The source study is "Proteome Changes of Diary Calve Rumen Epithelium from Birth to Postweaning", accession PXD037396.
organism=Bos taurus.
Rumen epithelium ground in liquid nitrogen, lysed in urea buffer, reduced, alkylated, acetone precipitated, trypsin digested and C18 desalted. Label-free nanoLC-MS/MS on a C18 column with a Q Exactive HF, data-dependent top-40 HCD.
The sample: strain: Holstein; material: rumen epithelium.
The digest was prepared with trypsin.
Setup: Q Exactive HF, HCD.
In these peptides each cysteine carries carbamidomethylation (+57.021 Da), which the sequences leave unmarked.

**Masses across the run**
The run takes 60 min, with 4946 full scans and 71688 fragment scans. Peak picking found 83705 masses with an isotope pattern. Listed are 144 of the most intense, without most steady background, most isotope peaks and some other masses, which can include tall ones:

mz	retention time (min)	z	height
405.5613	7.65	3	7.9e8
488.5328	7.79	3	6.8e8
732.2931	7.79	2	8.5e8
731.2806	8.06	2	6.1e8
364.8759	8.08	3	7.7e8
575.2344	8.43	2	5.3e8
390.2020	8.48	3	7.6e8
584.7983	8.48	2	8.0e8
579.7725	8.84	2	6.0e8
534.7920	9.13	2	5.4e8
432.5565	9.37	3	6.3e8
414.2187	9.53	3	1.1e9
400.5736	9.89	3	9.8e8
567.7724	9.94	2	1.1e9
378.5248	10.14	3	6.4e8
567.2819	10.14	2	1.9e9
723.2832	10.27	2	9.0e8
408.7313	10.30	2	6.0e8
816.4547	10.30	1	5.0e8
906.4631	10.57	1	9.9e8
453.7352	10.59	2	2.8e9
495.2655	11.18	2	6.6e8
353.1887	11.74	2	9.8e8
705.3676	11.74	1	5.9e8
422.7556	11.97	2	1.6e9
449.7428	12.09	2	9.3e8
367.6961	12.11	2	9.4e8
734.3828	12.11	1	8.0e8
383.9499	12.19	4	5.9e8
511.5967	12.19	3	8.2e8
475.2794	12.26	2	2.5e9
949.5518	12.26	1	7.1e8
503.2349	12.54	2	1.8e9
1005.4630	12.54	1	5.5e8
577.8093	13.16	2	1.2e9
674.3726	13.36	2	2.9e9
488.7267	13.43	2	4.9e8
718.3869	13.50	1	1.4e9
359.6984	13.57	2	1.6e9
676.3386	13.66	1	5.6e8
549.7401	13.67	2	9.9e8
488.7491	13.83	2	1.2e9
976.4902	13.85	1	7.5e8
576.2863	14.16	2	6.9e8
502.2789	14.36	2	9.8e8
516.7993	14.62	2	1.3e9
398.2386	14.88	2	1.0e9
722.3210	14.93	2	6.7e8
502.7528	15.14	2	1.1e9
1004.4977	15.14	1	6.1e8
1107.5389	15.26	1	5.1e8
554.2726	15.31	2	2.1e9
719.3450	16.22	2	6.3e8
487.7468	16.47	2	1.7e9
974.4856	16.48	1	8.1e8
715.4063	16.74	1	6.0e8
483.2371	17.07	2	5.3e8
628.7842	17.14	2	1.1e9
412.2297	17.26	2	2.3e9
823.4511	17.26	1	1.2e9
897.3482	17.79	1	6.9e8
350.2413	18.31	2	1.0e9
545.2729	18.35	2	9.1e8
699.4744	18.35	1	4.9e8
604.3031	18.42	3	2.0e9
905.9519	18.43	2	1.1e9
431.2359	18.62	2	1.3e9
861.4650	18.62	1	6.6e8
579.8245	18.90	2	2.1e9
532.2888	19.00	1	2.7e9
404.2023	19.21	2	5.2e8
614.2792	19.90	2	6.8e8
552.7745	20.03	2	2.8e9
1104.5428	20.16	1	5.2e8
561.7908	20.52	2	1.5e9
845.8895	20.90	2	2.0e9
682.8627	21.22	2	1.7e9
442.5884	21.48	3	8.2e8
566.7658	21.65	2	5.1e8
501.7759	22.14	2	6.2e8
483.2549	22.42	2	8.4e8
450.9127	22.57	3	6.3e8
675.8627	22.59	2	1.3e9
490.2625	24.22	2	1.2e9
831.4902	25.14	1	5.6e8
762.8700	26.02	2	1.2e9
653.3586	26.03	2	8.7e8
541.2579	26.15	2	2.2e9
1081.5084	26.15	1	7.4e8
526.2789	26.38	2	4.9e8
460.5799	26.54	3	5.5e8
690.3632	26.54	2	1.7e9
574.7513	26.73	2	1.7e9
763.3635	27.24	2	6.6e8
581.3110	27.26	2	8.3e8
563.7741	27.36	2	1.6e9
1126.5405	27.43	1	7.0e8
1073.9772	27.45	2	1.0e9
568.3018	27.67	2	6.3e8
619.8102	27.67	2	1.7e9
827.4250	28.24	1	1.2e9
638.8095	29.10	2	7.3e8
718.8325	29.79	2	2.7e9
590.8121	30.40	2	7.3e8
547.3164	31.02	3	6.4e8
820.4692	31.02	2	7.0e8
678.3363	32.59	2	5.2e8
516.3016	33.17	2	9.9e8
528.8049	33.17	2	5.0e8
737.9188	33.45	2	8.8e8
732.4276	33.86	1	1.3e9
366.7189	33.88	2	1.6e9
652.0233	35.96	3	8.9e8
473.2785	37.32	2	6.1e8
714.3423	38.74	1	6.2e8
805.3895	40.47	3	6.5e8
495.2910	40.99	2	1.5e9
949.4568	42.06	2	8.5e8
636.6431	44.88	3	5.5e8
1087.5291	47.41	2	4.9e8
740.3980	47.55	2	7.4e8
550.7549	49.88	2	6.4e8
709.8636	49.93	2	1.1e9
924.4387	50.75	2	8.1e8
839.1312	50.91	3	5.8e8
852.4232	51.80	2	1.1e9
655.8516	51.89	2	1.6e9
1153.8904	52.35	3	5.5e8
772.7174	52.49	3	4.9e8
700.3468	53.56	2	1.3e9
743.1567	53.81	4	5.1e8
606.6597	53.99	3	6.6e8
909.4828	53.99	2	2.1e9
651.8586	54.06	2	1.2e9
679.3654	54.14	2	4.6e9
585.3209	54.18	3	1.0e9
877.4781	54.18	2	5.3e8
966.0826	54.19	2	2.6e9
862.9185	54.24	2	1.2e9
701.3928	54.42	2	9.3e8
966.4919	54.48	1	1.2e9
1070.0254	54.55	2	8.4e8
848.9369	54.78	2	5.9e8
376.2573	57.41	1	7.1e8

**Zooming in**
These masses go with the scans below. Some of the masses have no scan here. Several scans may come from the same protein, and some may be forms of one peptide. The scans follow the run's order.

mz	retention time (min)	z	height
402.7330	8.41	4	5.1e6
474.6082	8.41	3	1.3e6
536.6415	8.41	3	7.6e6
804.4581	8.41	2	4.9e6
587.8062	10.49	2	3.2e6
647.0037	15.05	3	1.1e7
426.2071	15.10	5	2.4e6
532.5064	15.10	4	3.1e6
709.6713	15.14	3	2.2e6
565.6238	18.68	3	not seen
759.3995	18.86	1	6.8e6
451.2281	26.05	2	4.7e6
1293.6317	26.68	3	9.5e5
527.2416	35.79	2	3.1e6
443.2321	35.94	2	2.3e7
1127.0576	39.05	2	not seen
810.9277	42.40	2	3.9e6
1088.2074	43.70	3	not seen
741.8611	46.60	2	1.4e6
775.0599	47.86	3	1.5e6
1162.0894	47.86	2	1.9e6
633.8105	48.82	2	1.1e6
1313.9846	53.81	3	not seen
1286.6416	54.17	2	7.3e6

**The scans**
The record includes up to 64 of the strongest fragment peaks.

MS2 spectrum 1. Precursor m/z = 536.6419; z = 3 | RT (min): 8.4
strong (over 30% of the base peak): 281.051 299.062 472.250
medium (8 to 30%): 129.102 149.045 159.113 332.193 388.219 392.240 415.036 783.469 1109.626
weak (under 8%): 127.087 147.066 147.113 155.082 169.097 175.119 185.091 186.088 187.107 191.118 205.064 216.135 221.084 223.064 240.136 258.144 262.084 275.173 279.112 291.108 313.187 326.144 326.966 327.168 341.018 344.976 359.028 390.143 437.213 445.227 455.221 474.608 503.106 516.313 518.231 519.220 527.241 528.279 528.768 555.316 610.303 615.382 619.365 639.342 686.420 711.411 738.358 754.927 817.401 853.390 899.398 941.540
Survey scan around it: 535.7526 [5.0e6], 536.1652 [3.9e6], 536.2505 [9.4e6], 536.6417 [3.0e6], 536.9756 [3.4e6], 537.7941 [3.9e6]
Assigned peaks: 147.11 y1 +K, 388.22 y4 +PGS, 516.31 y5 +K, 615.38 y6 +V, 686.42 y7 +A, 783.47 y8 +P, 392.24 y8(2+), 941.54 y10 +SA, 1109.63 y12 +PA, 555.32 y12(2+), 619.37 y13(2+) +K, 711.41 y15(2+) +PS, 474.61 y15(3+), 754.93 y16(2+) +S, 187.11 b2 +VS, 129.10 y1-18, 216.14 y2-18, 169.10 b2-18, 159.11 a2, 240.14 internal-APA, 313.19 internal-PSK, 327.17 internal-PASA
Proposed peptides:
1. VSPSKPASAPAVKPGSK (prob. 99%)
Source protein: Microtubule-associated protein 4 (MAP4, P36225)

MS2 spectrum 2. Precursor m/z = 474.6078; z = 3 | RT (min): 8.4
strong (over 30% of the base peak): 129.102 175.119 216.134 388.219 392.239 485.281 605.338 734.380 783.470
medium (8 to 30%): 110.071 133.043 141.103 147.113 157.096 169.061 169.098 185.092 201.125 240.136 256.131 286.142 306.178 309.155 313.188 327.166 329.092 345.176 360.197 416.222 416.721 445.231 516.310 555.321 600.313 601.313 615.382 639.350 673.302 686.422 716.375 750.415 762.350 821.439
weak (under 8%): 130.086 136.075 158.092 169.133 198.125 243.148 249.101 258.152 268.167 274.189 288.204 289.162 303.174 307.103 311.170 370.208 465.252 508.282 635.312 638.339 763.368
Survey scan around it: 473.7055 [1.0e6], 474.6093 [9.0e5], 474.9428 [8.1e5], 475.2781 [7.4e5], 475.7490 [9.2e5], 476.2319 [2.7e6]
Relative to scan 1, the neutral mass is about 186.10 Da lighter. The two peak together, so the shorter may have broken off the longer in the ion source. The peaks in common include that scan's y1, y4, y5, y6, y7, y8, y8(2+) and y12(2+).
Assigned peaks: 147.11 y1 +K, 388.22 y4 +PGS, 516.31 y5 +K, 615.38 y6 +V, 686.42 y7 +A, 783.47 y8 +P, 392.24 y8(2+), 555.32 y12(2+), 185.09 b2 +PS, 313.19 b3 +K, 157.10 b3(2+), 639.35 b7, 129.10 y1-18, 130.09 y1-17, 216.13 y2-18, 370.21 y4-18, 311.17 b7-18(2+), 240.14 internal-APA, 256.13 internal-PAS, 268.17 internal-PAV, 327.17 internal-PASA
Proposed peptides:
1. PSKPASAPAVKPGSK (prob. 99%)
Source protein: Microtubule-associated protein 4 (MAP4, P36225)

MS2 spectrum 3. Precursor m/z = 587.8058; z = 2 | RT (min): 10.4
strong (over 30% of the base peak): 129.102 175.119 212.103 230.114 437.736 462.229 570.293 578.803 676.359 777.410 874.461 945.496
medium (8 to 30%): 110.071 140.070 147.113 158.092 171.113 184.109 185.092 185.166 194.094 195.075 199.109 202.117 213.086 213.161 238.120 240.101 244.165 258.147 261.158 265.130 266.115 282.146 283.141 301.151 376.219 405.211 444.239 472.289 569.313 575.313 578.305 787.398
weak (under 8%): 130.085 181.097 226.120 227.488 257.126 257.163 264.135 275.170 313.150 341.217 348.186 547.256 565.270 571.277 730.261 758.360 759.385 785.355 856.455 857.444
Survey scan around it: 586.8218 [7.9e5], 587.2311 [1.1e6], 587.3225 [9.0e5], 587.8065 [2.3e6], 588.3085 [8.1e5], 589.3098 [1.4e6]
Assigned peaks: 147.11 y1 +K, 261.16 y2 +N, 348.19 y3 +S, 405.21 y4 +G, 462.23 y5 +G, 575.31 y6 +L, 676.36 y7 +T, 777.41 y8 +T, 874.46 y9 +P, 437.74 y9(2+), 945.50 y10 +A, 230.11 b2 +QT, 301.15 b3 +A, 129.10 y1-18, 130.09 y1-17, 856.46 y9-18, 857.44 y9-17, 212.10 b2-18, 213.09 b2-17, 283.14 b3-18, 202.12 a2, 578.80 parent-18(2+), 171.11 internal-LG, 181.10 internal-PT-18, 199.11 internal-PT
Proposed peptides:
1. QTAPTTLGGSNK (prob. 99%)
Source protein: Microtubule-associated protein 4 (MAP4, P36225)

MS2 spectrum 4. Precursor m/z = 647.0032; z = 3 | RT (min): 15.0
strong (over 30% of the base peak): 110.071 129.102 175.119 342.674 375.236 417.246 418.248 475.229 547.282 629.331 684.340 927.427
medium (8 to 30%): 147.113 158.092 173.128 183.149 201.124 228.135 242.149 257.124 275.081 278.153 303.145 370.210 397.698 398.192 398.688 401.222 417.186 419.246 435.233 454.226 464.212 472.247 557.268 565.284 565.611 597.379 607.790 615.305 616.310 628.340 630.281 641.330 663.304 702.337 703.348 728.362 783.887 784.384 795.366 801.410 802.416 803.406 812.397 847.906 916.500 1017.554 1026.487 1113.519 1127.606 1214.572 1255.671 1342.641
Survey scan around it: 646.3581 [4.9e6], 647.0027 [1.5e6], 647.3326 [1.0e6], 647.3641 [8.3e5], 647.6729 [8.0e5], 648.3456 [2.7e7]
Assigned peaks: none made
Proposed peptides: unidentified

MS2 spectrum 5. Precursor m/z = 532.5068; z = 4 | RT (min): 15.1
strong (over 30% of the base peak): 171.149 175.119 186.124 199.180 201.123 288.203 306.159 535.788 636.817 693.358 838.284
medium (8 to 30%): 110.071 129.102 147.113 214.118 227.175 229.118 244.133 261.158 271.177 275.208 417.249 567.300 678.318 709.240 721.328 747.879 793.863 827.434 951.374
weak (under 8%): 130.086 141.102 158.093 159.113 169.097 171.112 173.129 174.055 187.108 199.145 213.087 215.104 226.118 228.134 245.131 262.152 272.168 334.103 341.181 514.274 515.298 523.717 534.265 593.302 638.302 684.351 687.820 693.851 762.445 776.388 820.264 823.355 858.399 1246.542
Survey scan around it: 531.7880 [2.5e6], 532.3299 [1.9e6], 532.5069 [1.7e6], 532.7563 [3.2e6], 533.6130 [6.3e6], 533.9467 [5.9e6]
Assigned peaks: 147.11 y1 +K, 275.21 y2 +K, 858.40 y7, 1246.54 y10 +N(+0.98)CI, 687.82 y11(2+) +K, 793.86 y13(2+) +PD, 199.15 b2 +VV, 129.10 y1-18, 130.09 y1-17, 187.11 y3-17(2+), 244.13 y4-18(2+), 171.15 a2, 110.07 imm H
Proposed peptides:
1. VVDLNPDKN(+0.98)CIHTDDDKK (prob. 85%)
Source protein: Sulfide:quinone oxidoreductase, mitochondrial (SQOR, F1MKF8)

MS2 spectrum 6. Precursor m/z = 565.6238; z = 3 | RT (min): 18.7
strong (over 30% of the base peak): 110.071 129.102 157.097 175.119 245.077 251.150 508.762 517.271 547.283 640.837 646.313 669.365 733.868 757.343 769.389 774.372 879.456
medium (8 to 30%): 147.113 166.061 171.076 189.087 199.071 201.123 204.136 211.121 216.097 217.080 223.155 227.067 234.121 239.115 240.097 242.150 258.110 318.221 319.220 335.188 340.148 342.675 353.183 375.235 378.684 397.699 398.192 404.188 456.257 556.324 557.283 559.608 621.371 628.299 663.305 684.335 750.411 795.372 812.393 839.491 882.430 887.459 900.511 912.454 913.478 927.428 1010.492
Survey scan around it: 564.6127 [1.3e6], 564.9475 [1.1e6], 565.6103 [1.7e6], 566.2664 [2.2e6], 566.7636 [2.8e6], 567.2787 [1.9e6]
Assigned peaks: 147.11 y1 +K, 640.84 y10(2+), 733.87 y12(2+) +GE, 774.37 b14(2+), 129.10 y1-18, 559.61 parent-17(3+)
Proposed peptides:
1. GGIGEQNEKLWSFTK picked at isotope +1 (prob. 35%)
Source protein: Cytokine receptor-like factor 3 (CRLF3, E1BCF2), if the peptide is right

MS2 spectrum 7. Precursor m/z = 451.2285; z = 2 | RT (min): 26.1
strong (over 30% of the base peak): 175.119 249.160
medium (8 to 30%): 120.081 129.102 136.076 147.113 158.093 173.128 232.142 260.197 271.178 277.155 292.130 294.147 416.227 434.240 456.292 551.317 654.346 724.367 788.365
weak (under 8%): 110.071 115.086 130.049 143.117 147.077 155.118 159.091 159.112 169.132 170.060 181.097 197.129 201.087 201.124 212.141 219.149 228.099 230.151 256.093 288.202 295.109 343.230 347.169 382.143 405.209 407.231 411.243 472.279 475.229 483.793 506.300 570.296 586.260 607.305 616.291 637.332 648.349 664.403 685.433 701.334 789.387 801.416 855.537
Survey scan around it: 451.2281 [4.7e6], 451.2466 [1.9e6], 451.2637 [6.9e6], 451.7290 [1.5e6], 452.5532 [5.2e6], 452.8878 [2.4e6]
Assigned peaks: 147.11 y1 +K, 294.15 y2 +M(+15.99), 407.23 y3 +L, 570.30 y4 +Y, 701.33 y5 +M, 788.37 y6 +S, 201.12 b2 +LS, 129.10 y1-18, 230.15 y2-64, 506.30 y4-64, 637.33 y5-64, 724.37 y6-64, 173.13 a2, 136.08 imm Y
Proposed peptides:
1. LSMYLM(+15.99)K (prob. 90%)
Source protein: Sulfide:quinone oxidoreductase, mitochondrial (SQOR, F1MKF8)

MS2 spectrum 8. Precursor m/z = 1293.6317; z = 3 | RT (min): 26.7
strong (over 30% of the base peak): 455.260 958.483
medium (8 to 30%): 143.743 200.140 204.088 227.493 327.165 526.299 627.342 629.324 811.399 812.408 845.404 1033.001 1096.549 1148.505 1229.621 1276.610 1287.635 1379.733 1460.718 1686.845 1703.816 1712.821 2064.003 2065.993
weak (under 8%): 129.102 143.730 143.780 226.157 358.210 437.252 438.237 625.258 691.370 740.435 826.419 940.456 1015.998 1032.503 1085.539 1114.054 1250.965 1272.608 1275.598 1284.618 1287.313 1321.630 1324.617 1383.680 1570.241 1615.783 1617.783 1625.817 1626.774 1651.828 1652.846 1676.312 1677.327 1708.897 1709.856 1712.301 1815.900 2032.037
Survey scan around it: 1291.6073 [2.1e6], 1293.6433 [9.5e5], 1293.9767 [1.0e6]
Assigned peaks: 358.21 y3 +PNK, 455.26 y4 +P, 526.30 y5 +A, 627.34 y6 +T, 740.44 y7 +I, 1651.83 y17, 826.42 y17(2+), 2064.00 y21, 1032.50 y21(2+), 1096.55 y22(2+) +K, 1460.72 y30(2+), 226.16 b2 +KP, 629.32 b6, 845.40 b8 +SE, 958.48 b9 +L, 1615.78 b16, 1686.85 b17 +A, 1085.54 b21(2+), 1114.05 b22(2+) +G, 1712.30 b35(2+), 129.10 y1-18, 437.25 y4-18, 438.24 y4-17, 940.46 b9-18, 1324.62 b27-18(2+), 1617.78 b33-17(2+), 1703.82 b35-17(2+), 1287.31 parent-18(3+), 1287.64 parent-17(3+), 200.14 internal-AK, 1033.00 y21(2+) iso1, 1652.85 y17 iso1
Proposed peptides:
1. KPSSQTSELPSETSGVAKPEEGPPTGSVSGNDITAPPNK picked at isotope +1 (prob. 55%)
Source protein: Microtubule-associated protein 4 (MAP4, P36225), if the peptide is right

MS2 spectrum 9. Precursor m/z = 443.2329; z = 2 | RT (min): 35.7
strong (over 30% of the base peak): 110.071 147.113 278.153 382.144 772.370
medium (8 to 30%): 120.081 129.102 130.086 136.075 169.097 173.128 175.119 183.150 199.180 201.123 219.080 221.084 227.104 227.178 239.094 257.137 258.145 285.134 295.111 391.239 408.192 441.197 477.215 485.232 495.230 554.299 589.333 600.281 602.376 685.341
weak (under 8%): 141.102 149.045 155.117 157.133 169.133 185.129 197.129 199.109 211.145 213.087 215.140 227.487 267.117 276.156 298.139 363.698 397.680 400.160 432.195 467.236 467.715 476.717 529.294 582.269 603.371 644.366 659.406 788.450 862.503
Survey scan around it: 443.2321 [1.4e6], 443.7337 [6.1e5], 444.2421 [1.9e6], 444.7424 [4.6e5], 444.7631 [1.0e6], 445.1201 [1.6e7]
Against scan 7, the neutral mass is about 15.99 Da lighter. Recurring here: scan 7's b2 and y1. Shifted by that mass: scan 7's y2 to 278.15, y3 to 391.24, y4 to 554.30, y5 to 685.34, y6 to 772.37.
Assigned peaks: 147.11 y1 +K, 278.15 y2 +M, 391.24 y3 +L, 554.30 y4 +Y, 685.34 y5 +M, 772.37 y6 +S, 201.12 b2 +LS, 495.23 b4 +MY, 129.10 y1-18, 130.09 y1-17, 477.22 b4-18, 173.13 a2, 382.14 internal-SMY, 408.19 internal-MYL, 136.08 imm Y
Proposed peptides:
1. LSMYLMK (prob. 99%)
Source protein: Sulfide:quinone oxidoreductase, mitochondrial (SQOR, F1MKF8)

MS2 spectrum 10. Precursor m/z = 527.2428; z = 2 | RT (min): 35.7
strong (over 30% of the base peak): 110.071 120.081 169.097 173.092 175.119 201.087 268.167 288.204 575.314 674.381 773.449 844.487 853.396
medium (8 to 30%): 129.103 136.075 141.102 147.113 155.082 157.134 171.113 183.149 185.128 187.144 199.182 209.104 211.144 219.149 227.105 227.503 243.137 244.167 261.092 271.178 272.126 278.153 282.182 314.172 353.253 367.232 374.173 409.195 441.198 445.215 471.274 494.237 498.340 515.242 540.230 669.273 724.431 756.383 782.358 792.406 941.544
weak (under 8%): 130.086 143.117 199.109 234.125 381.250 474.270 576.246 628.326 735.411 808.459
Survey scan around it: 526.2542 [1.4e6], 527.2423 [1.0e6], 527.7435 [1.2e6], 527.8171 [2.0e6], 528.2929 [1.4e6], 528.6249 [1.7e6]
Assigned peaks: 147.11 y1 +K, 278.15 y2 +M, 409.20 y3 +M, 540.23 y4 +M, 669.27 y5 +E, 782.36 y6 +L, 853.40 y7 +A, 201.09 b2 +AE, 272.13 b3 +A, 129.10 y1-18, 130.09 y1-17, 173.09 a2, 314.17 internal-EAL, 374.17 internal-LEM
Proposed peptides:
1. AEALEMMMK (prob. 99%)
Source protein: Microtubule-associated protein 4 (MAP4, P36225)
Probably mixed in: LPAVVTADLR, 2+, precursor 527.82. Ions: 175.12 y1, 211.14 b2, 282.18 b3, 288.20 y2, 381.25 b4, 575.31 y5, 674.38 y6, 773.45 y7, 844.49 y8, 941.54 y9

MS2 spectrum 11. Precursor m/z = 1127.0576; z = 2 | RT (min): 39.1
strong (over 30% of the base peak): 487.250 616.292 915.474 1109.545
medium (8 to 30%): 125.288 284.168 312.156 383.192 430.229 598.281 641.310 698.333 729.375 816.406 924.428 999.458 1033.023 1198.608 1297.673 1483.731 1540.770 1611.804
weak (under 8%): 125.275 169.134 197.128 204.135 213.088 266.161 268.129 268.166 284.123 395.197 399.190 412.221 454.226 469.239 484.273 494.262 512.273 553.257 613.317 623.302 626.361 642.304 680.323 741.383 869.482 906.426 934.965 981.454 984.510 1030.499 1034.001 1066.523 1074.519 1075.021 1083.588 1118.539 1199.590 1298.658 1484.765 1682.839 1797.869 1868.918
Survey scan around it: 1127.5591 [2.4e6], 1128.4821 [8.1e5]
Assigned peaks: 284.17 y2 +HK, 626.36 y5 +TLQ, 741.38 y6 +D, 869.48 y7 +K, 984.51 y8 +D, 1083.59 y9 +V, 1198.61 y10 +D, 1297.67 y11 +V, 1483.73 y12 +W, 1540.77 y13 +G, 1611.80 y14 +A, 1682.84 y15 +A, 1797.87 y16 +D, 1868.92 y17 +A, 934.97 y17(2+), 1033.02 y19(2+) +PV, 642.30 b7, 266.16 y2-18, 395.20 y3-17, 268.13 b3-18, 553.26 b6-18, 1118.54 parent-17(2+), 268.17 internal-PVA, 383.19 internal-PVAD, 454.23 internal-PVADA
Proposed peptides:
1. TSPVADAAGWVDVDKDTLQHK (prob. 99%)
Source protein: Sulfide:quinone oxidoreductase, mitochondrial (SQOR, F1MKF8)

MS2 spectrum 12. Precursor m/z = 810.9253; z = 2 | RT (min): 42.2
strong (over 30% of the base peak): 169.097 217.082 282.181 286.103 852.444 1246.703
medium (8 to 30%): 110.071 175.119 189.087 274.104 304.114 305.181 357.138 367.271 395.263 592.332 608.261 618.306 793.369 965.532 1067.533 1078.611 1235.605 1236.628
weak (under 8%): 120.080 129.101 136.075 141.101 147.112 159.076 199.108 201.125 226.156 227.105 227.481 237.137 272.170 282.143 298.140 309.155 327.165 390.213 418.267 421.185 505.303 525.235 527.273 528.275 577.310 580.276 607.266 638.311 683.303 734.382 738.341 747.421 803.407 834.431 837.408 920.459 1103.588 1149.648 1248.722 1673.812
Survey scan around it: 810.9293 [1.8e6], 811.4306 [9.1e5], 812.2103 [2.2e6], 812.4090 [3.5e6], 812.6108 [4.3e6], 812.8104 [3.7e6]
Assigned peaks: 147.11 y1 +K, 305.18 y3 +SA, 418.27 y4 +L, 505.30 y5 +S, 592.33 y6 +S, 852.44 y8 +PY, 965.53 y9 +L, 1078.61 y10 +L, 1149.65 y11 +A, 1246.70 y12 +P, 217.08 b2 +SE, 304.11 b3 +S, 129.10 y1-18, 201.13 y2-17, 834.43 y8-18, 286.10 b3-18, 357.14 b4-18, 525.24 b6-18, 638.31 b7-18, 189.09 a2, 141.10 internal-AP-28, 159.08 internal-SA, 169.10 internal-AP, 282.18 internal-PAL, 327.17 internal-SAPA, 395.26 internal-PALL, 136.08 imm Y
Proposed peptides:
1. SESAPALLPYSSLSAK (prob. 99%)
Source protein: Protein phosphatase 1 regulatory subunit 13 like (PPP1R13L, F6RNH4)

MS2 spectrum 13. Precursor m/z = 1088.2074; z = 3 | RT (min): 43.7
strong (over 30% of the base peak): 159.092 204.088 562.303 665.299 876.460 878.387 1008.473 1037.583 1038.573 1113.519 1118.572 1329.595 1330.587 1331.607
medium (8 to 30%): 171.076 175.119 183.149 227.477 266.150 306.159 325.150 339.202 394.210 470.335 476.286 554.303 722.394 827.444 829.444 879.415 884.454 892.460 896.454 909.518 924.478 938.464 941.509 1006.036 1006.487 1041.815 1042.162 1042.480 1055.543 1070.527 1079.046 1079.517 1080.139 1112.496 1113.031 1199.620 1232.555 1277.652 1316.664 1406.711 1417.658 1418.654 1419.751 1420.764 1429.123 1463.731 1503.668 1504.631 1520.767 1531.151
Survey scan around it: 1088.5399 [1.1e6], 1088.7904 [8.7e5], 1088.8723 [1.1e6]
Assigned peaks: 175.12 y1 +R, 306.16 y2 +M, 878.39 y7, 1232.56 y10 +PEQ, 1329.60 y11 +P, 665.30 y11(2+), 1503.67 y13 +SS, 394.21 b5, 562.30 b7 +PA, 827.44 b10 +PPA, 924.48 b11 +P, 1037.58 b12 +I, 1419.75 b16, 266.15 internal-PPA, 339.20 internal-PLQ, 476.29 internal-PPAPI, 1330.59 y11 iso1, 1420.76 b16 iso1
Proposed peptides:
1. AGPPAPAPPAPIPPSTPLQSSPPEQPQSMEMR picked at isotope +2 (prob. 75%)
2. AGPPAPAPPAPIPPSTPLQ(+0.98)SSPPEQPQSMEMR picked at isotope +1 (prob. 15%)
The extra dalton could be deamidation or an isotope peak.
Source protein: Protein phosphatase 1 regulatory subunit 13 like (PPP1R13L, F6RNH4)

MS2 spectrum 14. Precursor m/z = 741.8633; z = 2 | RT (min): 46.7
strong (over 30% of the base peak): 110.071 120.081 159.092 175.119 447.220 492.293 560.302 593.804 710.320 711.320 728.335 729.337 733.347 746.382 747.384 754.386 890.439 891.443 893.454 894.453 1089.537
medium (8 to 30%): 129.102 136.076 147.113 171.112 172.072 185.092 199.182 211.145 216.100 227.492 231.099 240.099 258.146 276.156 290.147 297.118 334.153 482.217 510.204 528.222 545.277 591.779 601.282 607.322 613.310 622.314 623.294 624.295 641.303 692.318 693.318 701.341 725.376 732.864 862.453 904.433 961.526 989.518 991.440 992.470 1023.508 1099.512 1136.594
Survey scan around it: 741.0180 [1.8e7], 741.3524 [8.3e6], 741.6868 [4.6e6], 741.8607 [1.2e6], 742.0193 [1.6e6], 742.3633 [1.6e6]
Assigned peaks: 175.12 y1 +R, 492.29 y4 +FLG, 607.32 y5 +D, 754.39 y6 +F, 891.44 y7 +H, 1089.54 y9 +PT, 545.28 y9(2+), 593.80 y10(2+) +P, 622.31 y11(2+) +G, 240.10 b2 +(-17.03)-QQ, 297.12 b3 +G, 729.34 b7, 991.44 b9 +FD, 613.31 y11-18(2+), 711.32 b7-18, 701.34 a7, 732.86 parent-18(2+), 733.35 parent-17(2+), 110.07 imm H, 120.08 imm F
Proposed peptides:
1. (-17.03)-QQGPPTHFDFLGR (prob. 99%)
Source protein: Protein phosphatase 1 regulatory subunit 13 like (PPP1R13L, F6RNH4)
Probably mixed in: EGFGHLSPTGNTEFWLGNEK, 3+, precursor 740.68. Ions: 147.11 y1, 276.16 y2, 447.22 y4, 528.22 b5, 560.30 y5, 641.30 b6, 728.34 b7, 746.38 y6, 893.45 y7

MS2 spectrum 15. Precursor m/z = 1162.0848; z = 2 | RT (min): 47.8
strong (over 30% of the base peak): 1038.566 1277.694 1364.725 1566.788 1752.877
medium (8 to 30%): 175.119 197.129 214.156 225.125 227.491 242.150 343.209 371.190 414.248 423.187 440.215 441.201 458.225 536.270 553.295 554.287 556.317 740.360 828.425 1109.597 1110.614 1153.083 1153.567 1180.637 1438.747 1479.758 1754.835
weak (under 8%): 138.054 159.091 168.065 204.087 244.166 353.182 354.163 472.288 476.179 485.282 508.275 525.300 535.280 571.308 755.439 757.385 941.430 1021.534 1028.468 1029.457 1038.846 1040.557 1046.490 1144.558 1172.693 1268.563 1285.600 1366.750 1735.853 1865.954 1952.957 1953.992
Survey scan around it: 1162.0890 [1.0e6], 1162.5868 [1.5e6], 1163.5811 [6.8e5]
Assigned peaks: 175.12 y1 +R, 343.21 y3 +PA, 414.25 y4 +A, 485.28 y5 +A, 556.32 y6 +A, 828.43 y9 +GSQ, 1038.57 y11 +PL, 1109.60 y12 +A, 1180.64 y13 +A, 1277.69 y14 +P, 1364.73 y15 +S, 1479.76 y16 +D, 1566.79 y17 +S, 1752.88 y18 +W, 1865.95 y19 +L, 1952.96 y20 +S, 242.15 b2 +QL, 371.19 b3 +E, 458.23 b4 +S, 571.31 b5 +L, 757.39 b6 +W, 1046.49 b9 +SDS, 1285.60 b12 +PAA, 1021.53 y11-17, 1735.85 y18-17, 225.13 b2-17, 353.18 b3-18, 354.16 b3-17, 440.22 b4-18, 441.20 b4-17, 553.30 b5-18, 554.29 b5-17, 740.36 b6-17, 941.43 b8-18, 1028.47 b9-18, 1029.46 b9-17, 1268.56 b12-17, 214.16 a2, 1153.08 parent-18(2+), 1153.57 parent-17(2+), 476.18 internal-WSDS, 159.09 imm W
Proposed peptides:
1. QLESLWSDSPAAPLGSQAAAPAR (prob. 99%)
Source protein: Protein phosphatase 1 regulatory subunit 13 like (PPP1R13L, F6RNH4)

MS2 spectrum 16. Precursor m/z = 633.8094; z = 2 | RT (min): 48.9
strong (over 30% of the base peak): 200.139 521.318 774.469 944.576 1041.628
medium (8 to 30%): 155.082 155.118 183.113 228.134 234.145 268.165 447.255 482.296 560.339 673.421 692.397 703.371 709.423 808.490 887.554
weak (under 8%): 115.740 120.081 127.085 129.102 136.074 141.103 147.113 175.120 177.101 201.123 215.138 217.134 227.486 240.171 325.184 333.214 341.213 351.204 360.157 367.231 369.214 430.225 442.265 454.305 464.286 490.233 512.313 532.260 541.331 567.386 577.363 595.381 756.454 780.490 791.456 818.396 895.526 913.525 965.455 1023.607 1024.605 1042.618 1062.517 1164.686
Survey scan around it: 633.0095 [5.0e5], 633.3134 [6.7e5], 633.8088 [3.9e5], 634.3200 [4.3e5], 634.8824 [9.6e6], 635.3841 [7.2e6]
Assigned peaks: 175.12 y1 +R, 703.37 y7, 818.40 y8 +D, 965.46 y9 +F, 1062.52 y10 +P, 177.10 a2, 120.08 imm F
Proposed peptides:
1. GFPFDPLSSGSR (prob. 90%)
Source protein: Palmitoyltransferase ZDHHC5 (ZDHHC5, E1BLT8)

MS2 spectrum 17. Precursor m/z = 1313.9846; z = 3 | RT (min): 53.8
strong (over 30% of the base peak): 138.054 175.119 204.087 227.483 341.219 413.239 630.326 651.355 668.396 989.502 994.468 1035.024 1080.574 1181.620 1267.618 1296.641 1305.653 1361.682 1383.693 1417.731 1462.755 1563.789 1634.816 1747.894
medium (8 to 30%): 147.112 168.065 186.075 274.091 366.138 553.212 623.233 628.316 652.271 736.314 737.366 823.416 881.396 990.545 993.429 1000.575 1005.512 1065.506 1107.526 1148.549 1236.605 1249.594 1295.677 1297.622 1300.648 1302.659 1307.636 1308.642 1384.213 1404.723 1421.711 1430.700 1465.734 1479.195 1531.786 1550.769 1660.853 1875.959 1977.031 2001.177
Assigned peaks: 147.11 y1 +K, 668.40 y6, 1080.57 y10, 1181.62 y11 +T, 1417.73 y13 +HV, 1383.69 y25(2+), 1430.70 b25(2+), 1479.20 b26(2+) +P, 1747.89 y31-18(2+), 1421.71 b25-18(2+)
Proposed peptides:
1. QEAVFENLDKPGETQ(+0.98)VISYEMLHVTPPMSPPDVLK (prob. 30%)
2. QEAVFEN(+0.98)LDKPGETQVISYEMLHVTPPMSPPDVLK (prob. 15%)
3. QEAVFENLDKPGETQVISYEMLHVTPPMSPPDVLK picked at isotope +1 (prob. 5%)
Source protein: Sulfide:quinone oxidoreductase, mitochondrial (SQOR, F1MKF8), if the peptide is right

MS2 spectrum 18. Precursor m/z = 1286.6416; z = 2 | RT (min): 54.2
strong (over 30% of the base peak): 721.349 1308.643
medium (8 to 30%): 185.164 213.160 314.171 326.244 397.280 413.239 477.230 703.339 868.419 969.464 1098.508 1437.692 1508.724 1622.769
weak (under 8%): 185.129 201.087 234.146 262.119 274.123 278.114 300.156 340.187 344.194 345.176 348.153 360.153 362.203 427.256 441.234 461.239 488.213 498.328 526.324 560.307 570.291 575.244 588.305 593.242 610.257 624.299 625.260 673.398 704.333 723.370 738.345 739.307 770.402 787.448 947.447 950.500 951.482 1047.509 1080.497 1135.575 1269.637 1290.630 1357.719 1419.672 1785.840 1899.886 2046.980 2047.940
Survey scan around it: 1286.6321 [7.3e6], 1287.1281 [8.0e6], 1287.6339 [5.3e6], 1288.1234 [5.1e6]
Assigned peaks: 234.15 y2 +SK, 362.20 y3 +Q, 477.23 y4 +D, 624.30 y5 +F, 721.35 y6 +P, 868.42 y7 +F, 969.46 y8 +T, 1098.51 y9 +E, 1308.64 y11 +PL, 1437.69 y12 +E, 1508.72 y13 +A, 1622.77 y14 +N, 1785.84 y15 +Y, 1899.89 y16 +N, 213.16 b2 +VI, 326.24 b3 +L, 397.28 b4 +A, 526.32 b5 +E, 673.40 b6 +F, 950.50 b8 +NY, 1135.58 b10 +NA, 344.19 y3-18, 345.18 y3-17, 703.34 y6-18, 704.33 y6-17, 1080.50 y9-18, 1290.63 y11-18, 1419.67 y12-18, 770.40 b7-17, 1047.51 b9-17, 185.16 a2, 498.33 a5, 185.13 internal-LA, 201.09 internal-AE, 262.12 internal-FN, 278.11 internal-NY, 314.17 internal-LAE, 340.19 internal-EPL, 348.15 internal-AEF, 360.15 internal-PFD, 427.26 internal-ILAE, 441.23 internal-PLET, 461.24 internal-LAEF, 488.21 internal-PFDQ, 575.24 internal-PFDQS, 588.31 internal-PLETF
Proposed peptides:
1. VILAEFNYNAEPLETFPFDQSK (prob. 99%)
Source protein: Sulfide:quinone oxidoreductase, mitochondrial (SQOR, F1MKF8)

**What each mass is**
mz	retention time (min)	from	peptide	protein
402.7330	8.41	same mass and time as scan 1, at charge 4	VSPSKPASAPAVKPGSK	MAP4
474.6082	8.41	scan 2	PSKPASAPAVKPGSK	MAP4
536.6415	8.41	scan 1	VSPSKPASAPAVKPGSK	MAP4
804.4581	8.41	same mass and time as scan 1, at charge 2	VSPSKPASAPAVKPGSK	MAP4
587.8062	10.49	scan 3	QTAPTTLGGSNK	MAP4
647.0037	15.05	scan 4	unlabelled	-
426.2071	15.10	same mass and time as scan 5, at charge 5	VVDLNPDKN(+0.98)CIHTDDDKK	SQOR
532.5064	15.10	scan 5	VVDLNPDKN(+0.98)CIHTDDDKK	SQOR
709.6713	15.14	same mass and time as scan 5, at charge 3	VVDLNPDKN(+0.98)CIHTDDDKK	SQOR
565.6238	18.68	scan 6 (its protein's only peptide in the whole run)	GGIGEQNEKLWSFTK picked at isotope +1 (only a guess)	CRLF3, if the peptide is right (rests on one peptide)
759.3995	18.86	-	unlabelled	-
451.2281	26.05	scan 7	LSMYLM(+15.99)K	SQOR
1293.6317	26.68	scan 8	KPSSQTSELPSETSGVAKPEEGPPTGSVSGNDITAPPNK picked at isotope +1 (uncertain)	MAP4, if the peptide is right
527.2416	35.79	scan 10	AEALEMMMK	MAP4
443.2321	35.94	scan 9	LSMYLMK	SQOR
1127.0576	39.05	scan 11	TSPVADAAGWVDVDKDTLQHK	SQOR
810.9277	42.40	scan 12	SESAPALLPYSSLSAK	PPP1R13L
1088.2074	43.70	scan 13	AGPPAPAPPAPIPPSTPLQSSPPEQPQSMEMR picked at isotope +2 (uncertain)	PPP1R13L
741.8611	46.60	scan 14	(-17.03)-QQGPPTHFDFLGR	PPP1R13L
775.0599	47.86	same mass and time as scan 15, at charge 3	QLESLWSDSPAAPLGSQAAAPAR	PPP1R13L
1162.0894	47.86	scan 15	QLESLWSDSPAAPLGSQAAAPAR	PPP1R13L
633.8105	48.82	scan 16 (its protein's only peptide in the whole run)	GFPFDPLSSGSR	ZDHHC5 (rests on one peptide)
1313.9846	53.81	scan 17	QEAVFENLDKPGETQ(+0.98)VISYEMLHVTPPMSPPDVLK (only a guess)	SQOR, if the peptide is right
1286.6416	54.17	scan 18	VILAEFNYNAEPLETFPFDQSK	SQOR

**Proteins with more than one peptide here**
- Scans 1, 2, 3 and 10: 4 peptides of Microtubule-associated protein 4 (MAP4, P36225). These scans cover residues 236-244, 674-685 and 733-749 of its 1072 residues. Scan 8 may belong here too.
- Scans 5, 7, 9, 11 and 18: 4 peptides of Sulfide:quinone oxidoreductase, mitochondrial (SQOR, F1MKF8). These scans cover residues 118-135, 306-326, 388-409 and 412-418 of its 450 residues. Scan 17 may belong here too.
- Scans 12, 13, 14 and 15: 4 peptides of Protein phosphatase 1 regulatory subunit 13 like (PPP1R13L, F6RNH4). These scans cover residues 134-156, 190-205, 256-268 and 668-699 of its 919 residues.